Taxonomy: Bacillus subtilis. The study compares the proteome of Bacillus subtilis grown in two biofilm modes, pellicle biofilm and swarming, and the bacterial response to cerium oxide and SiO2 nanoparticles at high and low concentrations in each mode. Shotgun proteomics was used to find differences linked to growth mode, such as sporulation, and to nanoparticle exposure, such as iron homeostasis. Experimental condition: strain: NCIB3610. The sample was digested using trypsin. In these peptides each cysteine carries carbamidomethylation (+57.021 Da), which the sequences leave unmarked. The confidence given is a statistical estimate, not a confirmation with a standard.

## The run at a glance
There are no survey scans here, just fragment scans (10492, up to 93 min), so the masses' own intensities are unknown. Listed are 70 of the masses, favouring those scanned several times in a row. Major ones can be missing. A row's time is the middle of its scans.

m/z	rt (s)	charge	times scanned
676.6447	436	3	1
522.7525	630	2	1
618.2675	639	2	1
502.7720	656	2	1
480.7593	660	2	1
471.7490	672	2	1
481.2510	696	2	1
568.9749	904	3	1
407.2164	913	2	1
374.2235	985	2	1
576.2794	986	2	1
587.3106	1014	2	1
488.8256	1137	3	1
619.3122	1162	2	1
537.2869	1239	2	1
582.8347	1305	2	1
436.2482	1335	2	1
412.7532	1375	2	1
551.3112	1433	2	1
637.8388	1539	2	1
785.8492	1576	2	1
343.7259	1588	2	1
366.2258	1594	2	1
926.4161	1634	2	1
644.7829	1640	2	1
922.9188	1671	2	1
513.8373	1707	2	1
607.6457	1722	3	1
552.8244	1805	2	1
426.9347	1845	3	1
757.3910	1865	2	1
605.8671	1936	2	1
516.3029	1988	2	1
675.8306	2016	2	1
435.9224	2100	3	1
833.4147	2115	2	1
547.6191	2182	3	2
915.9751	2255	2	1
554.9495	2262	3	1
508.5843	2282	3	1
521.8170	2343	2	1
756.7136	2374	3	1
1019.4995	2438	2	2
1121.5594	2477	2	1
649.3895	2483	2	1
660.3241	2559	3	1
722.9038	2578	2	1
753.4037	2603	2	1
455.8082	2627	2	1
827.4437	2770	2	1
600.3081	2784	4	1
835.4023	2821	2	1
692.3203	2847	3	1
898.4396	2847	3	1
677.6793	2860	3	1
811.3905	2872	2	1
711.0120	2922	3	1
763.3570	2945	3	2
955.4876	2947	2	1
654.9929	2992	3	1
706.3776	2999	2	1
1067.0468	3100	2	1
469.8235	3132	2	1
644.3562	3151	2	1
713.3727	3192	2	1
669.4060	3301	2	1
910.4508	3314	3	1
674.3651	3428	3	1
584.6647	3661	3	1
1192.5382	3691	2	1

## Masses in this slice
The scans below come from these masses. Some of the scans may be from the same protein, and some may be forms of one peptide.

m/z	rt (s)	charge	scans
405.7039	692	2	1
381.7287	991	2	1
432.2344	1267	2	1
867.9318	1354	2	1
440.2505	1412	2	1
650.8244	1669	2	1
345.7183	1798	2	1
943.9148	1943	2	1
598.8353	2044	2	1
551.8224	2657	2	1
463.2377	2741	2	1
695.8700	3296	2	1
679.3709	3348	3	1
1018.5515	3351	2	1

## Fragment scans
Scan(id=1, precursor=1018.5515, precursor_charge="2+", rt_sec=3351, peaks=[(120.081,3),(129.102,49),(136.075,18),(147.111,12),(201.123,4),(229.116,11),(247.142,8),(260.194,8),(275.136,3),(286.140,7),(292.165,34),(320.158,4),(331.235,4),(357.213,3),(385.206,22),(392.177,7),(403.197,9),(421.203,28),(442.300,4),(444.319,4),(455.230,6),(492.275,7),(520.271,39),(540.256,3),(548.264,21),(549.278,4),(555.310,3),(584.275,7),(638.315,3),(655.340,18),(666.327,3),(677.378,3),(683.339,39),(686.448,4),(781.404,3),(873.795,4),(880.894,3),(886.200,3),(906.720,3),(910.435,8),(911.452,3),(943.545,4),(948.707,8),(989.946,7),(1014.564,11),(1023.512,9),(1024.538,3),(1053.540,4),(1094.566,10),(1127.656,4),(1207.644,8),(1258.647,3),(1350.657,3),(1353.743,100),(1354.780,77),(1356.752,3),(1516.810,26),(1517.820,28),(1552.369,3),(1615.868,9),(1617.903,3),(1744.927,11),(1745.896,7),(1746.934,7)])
Match: YKEVYPELAEQLELAIK (confident)
Protein: Transketolase (tkt, P45694)
Peaks accounted for: [(147.111, "y1+"), (260.194, "y2+"), (331.235, "y3+"), (444.319, "y4+"), (686.448, "y6+"), (943.545, "y8+"), (1014.564, "y9+"), (1127.656, "y10+"), (1353.743, "y12+"), (677.378, "y12++"), (1516.810, "y13+"), (1615.868, "y14+"), (1744.927, "y15+"), (292.165, "b2+"), (421.203, "b3+"), (520.271, "b4+"), (683.339, "b5+"), (1350.657, "b11+"), (129.102, "y1-H2O+"), (275.136, "b2-NH3+"), (403.197, "b3-H2O+"), (492.275, "a4+"), (655.340, "a5+"), (201.123, "internal EV-CO"), (229.116, "internal EV"), (392.177, "internal EVY"), (136.075, "immonium Y"), (1517.820, "y13+ iso1")]

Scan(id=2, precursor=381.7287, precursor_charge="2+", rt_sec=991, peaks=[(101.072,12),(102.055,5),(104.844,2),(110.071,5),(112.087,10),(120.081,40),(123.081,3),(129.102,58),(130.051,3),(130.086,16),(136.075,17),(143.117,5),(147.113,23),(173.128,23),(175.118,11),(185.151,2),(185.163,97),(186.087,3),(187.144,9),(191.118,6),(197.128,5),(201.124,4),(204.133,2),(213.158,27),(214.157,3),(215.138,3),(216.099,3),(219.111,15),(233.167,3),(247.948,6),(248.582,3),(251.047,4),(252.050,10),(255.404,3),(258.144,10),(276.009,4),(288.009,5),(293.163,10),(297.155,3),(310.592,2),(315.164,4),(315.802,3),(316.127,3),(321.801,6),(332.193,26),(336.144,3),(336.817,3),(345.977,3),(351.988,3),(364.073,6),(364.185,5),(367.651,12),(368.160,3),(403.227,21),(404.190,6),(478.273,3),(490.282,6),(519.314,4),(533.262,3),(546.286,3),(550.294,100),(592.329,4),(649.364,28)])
Match: IVFAGQK (confident)
Protein: Imidazolonepropionase (hutI, P42084)
Peaks accounted for: [(147.113, "y1+"), (332.193, "y3+"), (403.227, "y4+"), (550.294, "y5+"), (649.364, "y6+"), (213.158, "b2+"), (129.102, "y1-H2O+"), (130.086, "y1-NH3+"), (258.144, "y2-NH3+"), (315.164, "y3-NH3+"), (533.262, "y5-NH3+"), (185.163, "a2+"), (186.087, "internal GQ"), (191.118, "internal FA-CO"), (219.111, "internal FA"), (404.190, "internal FAGQ"), (101.072, "immonium Q"), (120.081, "immonium F")]

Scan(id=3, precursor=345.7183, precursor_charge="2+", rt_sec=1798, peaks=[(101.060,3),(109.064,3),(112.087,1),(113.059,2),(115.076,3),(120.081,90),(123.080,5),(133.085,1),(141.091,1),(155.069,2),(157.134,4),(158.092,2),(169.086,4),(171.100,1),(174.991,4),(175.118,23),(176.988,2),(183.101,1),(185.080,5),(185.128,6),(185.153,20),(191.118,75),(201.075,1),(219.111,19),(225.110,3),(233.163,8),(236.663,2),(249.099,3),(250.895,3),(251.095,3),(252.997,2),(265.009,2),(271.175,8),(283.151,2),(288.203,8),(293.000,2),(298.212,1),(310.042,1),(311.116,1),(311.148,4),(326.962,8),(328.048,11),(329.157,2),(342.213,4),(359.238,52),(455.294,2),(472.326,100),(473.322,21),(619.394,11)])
Match: unassigned

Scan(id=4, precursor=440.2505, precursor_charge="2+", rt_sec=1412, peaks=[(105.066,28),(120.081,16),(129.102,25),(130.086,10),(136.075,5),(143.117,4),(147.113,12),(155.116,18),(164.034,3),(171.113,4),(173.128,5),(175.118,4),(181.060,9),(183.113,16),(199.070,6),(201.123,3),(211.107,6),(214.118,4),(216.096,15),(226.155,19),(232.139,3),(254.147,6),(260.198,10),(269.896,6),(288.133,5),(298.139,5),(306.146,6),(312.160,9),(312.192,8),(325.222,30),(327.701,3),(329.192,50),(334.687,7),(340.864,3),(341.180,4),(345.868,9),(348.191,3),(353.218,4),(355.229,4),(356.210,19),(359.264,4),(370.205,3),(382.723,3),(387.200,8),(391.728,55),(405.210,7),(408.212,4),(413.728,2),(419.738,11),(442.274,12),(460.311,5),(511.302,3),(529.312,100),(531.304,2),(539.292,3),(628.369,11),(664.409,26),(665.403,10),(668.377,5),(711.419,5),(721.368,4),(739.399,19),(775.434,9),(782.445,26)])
Match: SQGFTVIK (confident)
Protein: Methionine aminopeptidase 2 (mapB, O34484)
Peaks accounted for: [(147.113, "y1+"), (260.198, "y2+"), (359.264, "y3+"), (460.311, "y4+"), (664.409, "y6+"), (216.096, "b2+"), (129.102, "y1-H2O+"), (130.086, "y1-NH3+"), (775.434, "y7-NH3+"), (199.070, "b2-NH3+"), (120.081, "immonium F")]

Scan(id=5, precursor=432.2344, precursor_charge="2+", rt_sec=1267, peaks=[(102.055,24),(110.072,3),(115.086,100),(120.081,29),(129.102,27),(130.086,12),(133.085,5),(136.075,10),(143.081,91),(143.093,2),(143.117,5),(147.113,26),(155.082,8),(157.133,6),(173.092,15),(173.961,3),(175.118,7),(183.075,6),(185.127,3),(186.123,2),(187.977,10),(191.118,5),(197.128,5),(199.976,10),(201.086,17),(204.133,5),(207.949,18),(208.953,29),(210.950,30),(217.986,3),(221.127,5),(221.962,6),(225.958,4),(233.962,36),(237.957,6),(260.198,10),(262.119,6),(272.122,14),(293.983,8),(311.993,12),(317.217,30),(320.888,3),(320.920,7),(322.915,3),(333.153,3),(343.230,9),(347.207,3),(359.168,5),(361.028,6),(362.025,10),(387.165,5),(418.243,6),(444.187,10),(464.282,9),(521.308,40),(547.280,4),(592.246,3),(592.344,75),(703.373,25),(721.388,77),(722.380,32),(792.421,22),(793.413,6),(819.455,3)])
Match: AAEAGFGLK (confident)
Protein: Imidazolonepropionase (hutI, P42084)
Peaks accounted for: [(147.113, "y1+"), (260.198, "y2+"), (317.217, "y3+"), (464.282, "y4+"), (521.308, "y5+"), (592.344, "y6+"), (721.388, "y7+"), (792.421, "y8+"), (143.081, "b2+"), (272.122, "b3+"), (129.102, "y1-H2O+"), (130.086, "y1-NH3+"), (703.373, "y7-H2O+"), (115.086, "a2+"), (173.092, "internal AE-CO"), (183.075, "internal AE-H2O"), (201.086, "internal AE"), (262.119, "internal GFG"), (333.153, "internal AGFG"), (102.055, "immonium E"), (120.081, "immonium F")]

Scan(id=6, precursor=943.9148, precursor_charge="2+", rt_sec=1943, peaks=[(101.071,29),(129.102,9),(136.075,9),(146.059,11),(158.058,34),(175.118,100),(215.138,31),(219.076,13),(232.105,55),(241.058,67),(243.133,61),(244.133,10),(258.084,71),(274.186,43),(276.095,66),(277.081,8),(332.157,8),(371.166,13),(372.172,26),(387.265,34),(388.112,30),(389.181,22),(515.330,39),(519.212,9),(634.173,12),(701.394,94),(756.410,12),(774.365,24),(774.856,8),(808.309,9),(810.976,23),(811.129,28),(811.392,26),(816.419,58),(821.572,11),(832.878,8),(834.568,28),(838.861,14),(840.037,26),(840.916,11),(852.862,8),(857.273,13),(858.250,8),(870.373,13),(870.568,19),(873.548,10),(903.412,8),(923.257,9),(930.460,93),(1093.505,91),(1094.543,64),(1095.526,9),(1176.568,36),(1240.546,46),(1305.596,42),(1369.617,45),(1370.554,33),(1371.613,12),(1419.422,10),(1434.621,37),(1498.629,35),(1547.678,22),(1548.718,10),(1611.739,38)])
Match: none found

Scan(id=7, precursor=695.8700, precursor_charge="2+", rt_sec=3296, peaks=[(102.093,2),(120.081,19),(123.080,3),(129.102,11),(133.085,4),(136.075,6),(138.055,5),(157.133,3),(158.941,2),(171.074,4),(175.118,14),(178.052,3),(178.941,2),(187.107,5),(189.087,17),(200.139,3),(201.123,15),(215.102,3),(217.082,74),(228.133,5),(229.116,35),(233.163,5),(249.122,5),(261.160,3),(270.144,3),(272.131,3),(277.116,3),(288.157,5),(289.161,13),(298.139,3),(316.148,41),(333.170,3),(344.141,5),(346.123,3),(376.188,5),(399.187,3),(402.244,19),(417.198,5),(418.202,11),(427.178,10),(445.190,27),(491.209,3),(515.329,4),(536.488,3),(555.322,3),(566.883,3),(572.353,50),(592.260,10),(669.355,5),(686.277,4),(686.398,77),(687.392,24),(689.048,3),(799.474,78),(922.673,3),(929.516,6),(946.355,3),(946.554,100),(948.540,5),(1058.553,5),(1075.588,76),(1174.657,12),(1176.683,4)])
Match: TDVEFLNGLLNR (confident)
Protein: Malate-2H(+)/Na(+)-lactate antiporter (mleN, P54571)
Peaks accounted for: [(175.118, "y1+"), (289.161, "y2+"), (402.244, "y3+"), (515.329, "y4+"), (572.353, "y5+"), (686.398, "y6+"), (799.474, "y7+"), (946.554, "y8+"), (1075.588, "y9+"), (1174.657, "y10+"), (217.082, "b2+"), (316.148, "b3+"), (445.190, "b4+"), (592.260, "b5+"), (272.131, "y2-NH3+"), (555.322, "y5-NH3+"), (669.355, "y6-NH3+"), (929.516, "y8-NH3+"), (1058.553, "y9-NH3+"), (298.139, "b3-H2O+"), (427.178, "b4-H2O+"), (189.087, "a2+"), (288.157, "a3+"), (417.198, "a4+"), (187.107, "internal DV-CO"), (200.139, "internal LN-CO"), (201.123, "internal VE-CO"), (215.102, "internal DV"), (228.133, "internal LN"), (229.116, "internal VE"), (233.163, "internal FL-CO"), (249.122, "internal EF-CO"), (261.160, "internal FL"), (277.116, "internal EF"), (376.188, "internal VEF"), (491.209, "internal DVEF"), (120.081, "immonium F")]

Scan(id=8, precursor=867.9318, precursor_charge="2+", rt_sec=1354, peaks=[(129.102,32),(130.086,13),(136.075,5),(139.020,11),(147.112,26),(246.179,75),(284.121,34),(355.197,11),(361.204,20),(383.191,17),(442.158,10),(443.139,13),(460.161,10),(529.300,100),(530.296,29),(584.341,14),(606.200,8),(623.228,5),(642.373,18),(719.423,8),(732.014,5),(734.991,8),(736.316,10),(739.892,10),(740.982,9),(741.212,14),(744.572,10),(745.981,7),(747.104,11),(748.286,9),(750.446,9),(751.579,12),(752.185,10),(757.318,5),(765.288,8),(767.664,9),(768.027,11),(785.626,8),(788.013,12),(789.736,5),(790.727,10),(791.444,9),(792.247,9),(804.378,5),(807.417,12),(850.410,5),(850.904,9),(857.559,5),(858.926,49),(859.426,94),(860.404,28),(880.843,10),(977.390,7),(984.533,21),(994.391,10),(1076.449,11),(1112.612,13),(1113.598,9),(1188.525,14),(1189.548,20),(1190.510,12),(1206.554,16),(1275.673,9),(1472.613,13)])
Match: QSDEYKNEVLPADVK (confident)
Protein: Transketolase (tkt, P45694)
Peaks accounted for: [(147.112, "y1+"), (246.179, "y2+"), (361.204, "y3+"), (529.300, "y5+"), (642.373, "y6+"), (984.533, "y9+"), (1112.612, "y10+"), (1275.673, "y11+"), (460.161, "b4+"), (623.228, "b5+"), (994.391, "b8+"), (1206.554, "b10+"), (129.102, "y1-H2O+"), (130.086, "y1-NH3+"), (442.158, "b4-H2O+"), (443.139, "b4-NH3+"), (606.200, "b5-NH3+"), (977.390, "b8-NH3+"), (1076.449, "b9-NH3+"), (1188.525, "b10-H2O+"), (1189.548, "b10-NH3+"), (1472.613, "b13-NH3+"), (858.926, "precursor-H2O++"), (859.426, "precursor-NH3++"), (284.121, "internal PAD"), (383.191, "internal PADV"), (136.075, "immonium Y")]

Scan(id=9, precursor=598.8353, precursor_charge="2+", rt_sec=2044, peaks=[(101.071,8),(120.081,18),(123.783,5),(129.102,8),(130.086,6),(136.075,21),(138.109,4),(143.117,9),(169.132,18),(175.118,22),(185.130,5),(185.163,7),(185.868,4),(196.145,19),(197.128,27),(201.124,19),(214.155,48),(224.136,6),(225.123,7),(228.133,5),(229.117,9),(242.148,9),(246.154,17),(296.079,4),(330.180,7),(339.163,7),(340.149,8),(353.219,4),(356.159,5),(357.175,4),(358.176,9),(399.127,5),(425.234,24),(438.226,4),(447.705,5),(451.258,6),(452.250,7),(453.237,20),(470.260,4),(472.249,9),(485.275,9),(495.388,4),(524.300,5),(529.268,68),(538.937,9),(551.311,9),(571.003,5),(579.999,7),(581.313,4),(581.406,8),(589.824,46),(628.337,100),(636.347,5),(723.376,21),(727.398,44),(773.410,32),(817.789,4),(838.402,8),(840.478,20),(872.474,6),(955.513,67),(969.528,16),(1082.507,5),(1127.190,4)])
Match: QIDLVVGPEAR (confident)
Protein: Adenine phosphoribosyltransferase (apt, O34443)
Peaks accounted for: [(175.118, "y1+"), (246.154, "y2+"), (472.249, "y4+"), (529.268, "y5+"), (628.337, "y6+"), (727.398, "y7+"), (840.478, "y8+"), (955.513, "y9+"), (242.148, "b2+"), (357.175, "b3+"), (470.260, "b4+"), (224.136, "b2-H2O+"), (225.123, "b2-NH3+"), (339.163, "b3-H2O+"), (340.149, "b3-NH3+"), (452.250, "b4-H2O+"), (453.237, "b4-NH3+"), (551.311, "b5-H2O+"), (101.071, "a1+"), (214.155, "a2+"), (589.824, "precursor-H2O++"), (201.124, "internal ID-CO"), (229.117, "internal ID"), (353.219, "internal VVGP")]

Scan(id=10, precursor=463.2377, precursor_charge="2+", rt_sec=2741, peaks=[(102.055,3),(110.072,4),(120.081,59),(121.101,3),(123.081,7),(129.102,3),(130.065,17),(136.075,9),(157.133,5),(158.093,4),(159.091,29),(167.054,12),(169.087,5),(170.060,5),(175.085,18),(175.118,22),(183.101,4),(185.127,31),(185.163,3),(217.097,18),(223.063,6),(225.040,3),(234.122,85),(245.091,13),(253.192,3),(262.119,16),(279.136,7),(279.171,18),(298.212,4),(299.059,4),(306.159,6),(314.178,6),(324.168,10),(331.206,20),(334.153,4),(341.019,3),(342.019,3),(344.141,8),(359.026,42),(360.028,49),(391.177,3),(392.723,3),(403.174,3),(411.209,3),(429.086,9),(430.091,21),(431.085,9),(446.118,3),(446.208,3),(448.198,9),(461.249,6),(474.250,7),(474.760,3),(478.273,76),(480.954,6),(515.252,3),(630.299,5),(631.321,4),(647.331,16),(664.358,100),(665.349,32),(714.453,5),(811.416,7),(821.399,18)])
Match: NFWFGVR (confident)
Protein: Transketolase (tkt, P45694)
Peaks accounted for: [(175.118, "y1+"), (331.206, "y3+"), (478.273, "y4+"), (664.358, "y5+"), (811.416, "y6+"), (262.119, "b2+"), (448.198, "b3+"), (158.093, "y1-NH3+"), (314.178, "y3-NH3+"), (461.249, "y4-NH3+"), (647.331, "y5-NH3+"), (324.168, "y5-NH3++"), (245.091, "b2-NH3+"), (234.122, "a2+"), (306.159, "internal FW-CO"), (334.153, "internal FW"), (391.177, "internal WFG"), (120.081, "immonium F"), (159.091, "immonium W")]

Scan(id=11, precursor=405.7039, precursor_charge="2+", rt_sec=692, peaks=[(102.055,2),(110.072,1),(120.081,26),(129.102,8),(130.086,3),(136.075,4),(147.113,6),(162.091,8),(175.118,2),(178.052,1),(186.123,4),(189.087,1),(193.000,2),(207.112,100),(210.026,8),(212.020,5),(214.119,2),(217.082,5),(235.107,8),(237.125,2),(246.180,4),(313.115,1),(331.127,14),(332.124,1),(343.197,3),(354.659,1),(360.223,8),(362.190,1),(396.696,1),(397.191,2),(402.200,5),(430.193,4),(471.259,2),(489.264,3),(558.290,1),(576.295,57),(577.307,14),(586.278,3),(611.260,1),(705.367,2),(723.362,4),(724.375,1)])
Match: SFSENVK (confident)
Protein: Transketolase (tkt, P45694)
Peaks accounted for: [(147.113, "y1+"), (246.180, "y2+"), (360.223, "y3+"), (489.264, "y4+"), (576.295, "y5+"), (723.362, "y6+"), (362.190, "y6++"), (235.107, "b2+"), (129.102, "y1-H2O+"), (130.086, "y1-NH3+"), (343.197, "y3-NH3+"), (471.259, "y4-H2O+"), (558.290, "y5-H2O+"), (207.112, "a2+"), (396.696, "precursor-H2O++"), (397.191, "precursor-NH3++"), (186.123, "internal NV-CO"), (189.087, "internal SE-CO"), (214.119, "internal NV"), (217.082, "internal SE"), (430.193, "internal SENV"), (102.055, "immonium E"), (120.081, "immonium F")]

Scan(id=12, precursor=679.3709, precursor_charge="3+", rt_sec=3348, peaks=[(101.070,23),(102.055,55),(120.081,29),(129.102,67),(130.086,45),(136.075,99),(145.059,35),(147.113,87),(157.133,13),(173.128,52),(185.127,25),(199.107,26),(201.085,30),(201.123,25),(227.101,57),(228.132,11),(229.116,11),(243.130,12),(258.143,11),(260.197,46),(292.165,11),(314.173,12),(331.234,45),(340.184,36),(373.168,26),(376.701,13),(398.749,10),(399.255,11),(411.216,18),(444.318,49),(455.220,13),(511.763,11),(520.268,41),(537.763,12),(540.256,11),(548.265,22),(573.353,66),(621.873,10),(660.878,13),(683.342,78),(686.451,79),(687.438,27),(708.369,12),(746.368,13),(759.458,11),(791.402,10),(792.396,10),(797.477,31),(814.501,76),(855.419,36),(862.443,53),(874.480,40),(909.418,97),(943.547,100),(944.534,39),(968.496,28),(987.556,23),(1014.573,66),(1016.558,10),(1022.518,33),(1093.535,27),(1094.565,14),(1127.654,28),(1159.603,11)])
The same neutral mass as scan 1, at another charge and at about the same time. The peaks in common include scan 1's y1+, y2+, y3+, y4+, y6+, y8+, y9+ and y10+.
Match: YKEVYPELAEQLELAIK (confident)
Protein: Transketolase (tkt, P45694)
Peaks accounted for: [(147.113, "y1+"), (260.197, "y2+"), (331.234, "y3+"), (444.318, "y4+"), (573.353, "y5+"), (686.451, "y6+"), (814.501, "y7+"), (943.547, "y8+"), (1014.573, "y9+"), (1127.654, "y10+"), (292.165, "b2+"), (520.268, "b4+"), (683.342, "b5+"), (909.418, "b7+"), (455.220, "b7++"), (1022.518, "b8+"), (511.763, "b8++"), (1093.535, "b9+"), (129.102, "y1-H2O+"), (130.086, "y1-NH3+"), (797.477, "y7-NH3+"), (398.749, "y7-H2O++"), (157.133, "internal LA-CO"), (185.127, "internal LA"), (199.107, "internal PE-CO"), (201.085, "internal AE"), (201.123, "internal EV-CO"), (227.101, "internal PE"), (229.116, "internal EV"), (258.143, "internal KE"), (340.184, "internal PEL"), (101.070, "immonium Q"), (102.055, "immonium E"), (136.075, "immonium Y")]

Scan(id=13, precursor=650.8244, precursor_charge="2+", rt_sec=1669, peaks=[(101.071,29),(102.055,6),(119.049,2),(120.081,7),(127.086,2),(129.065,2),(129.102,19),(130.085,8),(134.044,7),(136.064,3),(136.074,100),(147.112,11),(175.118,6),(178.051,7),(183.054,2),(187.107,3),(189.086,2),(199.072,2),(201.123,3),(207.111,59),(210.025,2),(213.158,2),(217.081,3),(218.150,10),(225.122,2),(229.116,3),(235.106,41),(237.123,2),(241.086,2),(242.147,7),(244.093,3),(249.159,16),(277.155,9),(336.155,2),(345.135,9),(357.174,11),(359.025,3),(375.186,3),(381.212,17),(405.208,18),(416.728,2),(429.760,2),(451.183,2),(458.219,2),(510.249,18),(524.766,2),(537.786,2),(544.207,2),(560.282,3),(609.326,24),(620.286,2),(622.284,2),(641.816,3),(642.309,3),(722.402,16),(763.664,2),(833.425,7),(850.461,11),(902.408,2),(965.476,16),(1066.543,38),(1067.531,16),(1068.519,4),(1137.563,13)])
Match: YATDQIVEYAK (confident)
Protein: Adenine phosphoribosyltransferase (apt, O34443)
Peaks accounted for: [(147.112, "y1+"), (218.150, "y2+"), (381.212, "y3+"), (510.249, "y4+"), (609.326, "y5+"), (722.402, "y6+"), (850.461, "y7+"), (965.476, "y8+"), (1066.543, "y9+"), (1137.563, "y10+"), (235.106, "b2+"), (336.155, "b3+"), (451.183, "b4+"), (129.102, "y1-H2O+"), (130.085, "y1-NH3+"), (201.123, "y2-NH3+"), (833.425, "y7-NH3+"), (416.728, "y7-H2O++"), (524.766, "y9-H2O++"), (560.282, "y10-H2O++"), (902.408, "b8-H2O+"), (207.111, "a2+"), (641.816, "precursor-H2O++"), (642.309, "precursor-NH3++"), (189.086, "internal TD-CO"), (199.072, "internal TD-H2O"), (213.158, "internal IV"), (217.081, "internal TD"), (229.116, "internal VE"), (242.147, "internal QI"), (244.093, "internal DQ"), (357.174, "internal DQI"), (101.071, "immonium Q"), (102.055, "immonium E"), (136.074, "immonium Y")]

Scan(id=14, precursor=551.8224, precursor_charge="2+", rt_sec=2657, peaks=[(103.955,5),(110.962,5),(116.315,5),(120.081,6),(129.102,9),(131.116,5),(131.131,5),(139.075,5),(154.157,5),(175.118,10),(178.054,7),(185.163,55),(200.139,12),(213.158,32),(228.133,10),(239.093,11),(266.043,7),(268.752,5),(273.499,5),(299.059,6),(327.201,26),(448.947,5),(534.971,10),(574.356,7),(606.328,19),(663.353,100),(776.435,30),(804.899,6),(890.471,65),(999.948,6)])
Match: VLNLGGGFGIR (confident)
Protein: Diaminopimelate decarboxylase (lysA, P23630)
Peaks accounted for: [(175.118, "y1+"), (606.328, "y6+"), (663.353, "y7+"), (776.435, "y8+"), (890.471, "y9+"), (213.158, "b2+"), (327.201, "b3+"), (185.163, "a2+"), (200.139, "internal LN-CO"), (228.133, "internal LN"), (120.081, "immonium F")]

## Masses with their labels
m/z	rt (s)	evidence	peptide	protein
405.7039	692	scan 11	SFSENVK	tkt
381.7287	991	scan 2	IVFAGQK	hutI
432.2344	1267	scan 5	AAEAGFGLK	hutI
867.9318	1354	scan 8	QSDEYKNEVLPADVK	tkt
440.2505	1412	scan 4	SQGFTVIK	mapB
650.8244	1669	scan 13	YATDQIVEYAK	apt
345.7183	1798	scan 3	not assigned	-
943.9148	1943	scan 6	not assigned	-
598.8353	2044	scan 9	QIDLVVGPEAR	apt
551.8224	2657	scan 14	VLNLGGGFGIR	lysA
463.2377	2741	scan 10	NFWFGVR	tkt
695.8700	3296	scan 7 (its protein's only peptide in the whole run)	TDVEFLNGLLNR	mleN (rests on one peptide)
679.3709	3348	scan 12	YKEVYPELAEQLELAIK	tkt
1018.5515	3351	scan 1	YKEVYPELAEQLELAIK	tkt

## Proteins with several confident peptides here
- Scans 1, 8, 10, 11 and 12: 4 peptides of Transketolase (tkt, P45694). These scans cover residues 197-203, 318-334, 404-410 and 594-608 of its 667 residues.
- Scans 2 and 5: 2 peptides of Imidazolonepropionase (hutI, P42084). These scans cover residues 47-53 and 239-247 of its 421 residues.
- Scans 9 and 13: 2 peptides of Adenine phosphoribosyltransferase (apt, O34443). These scans cover residues 35-45 and 48-58 of its 170 residues.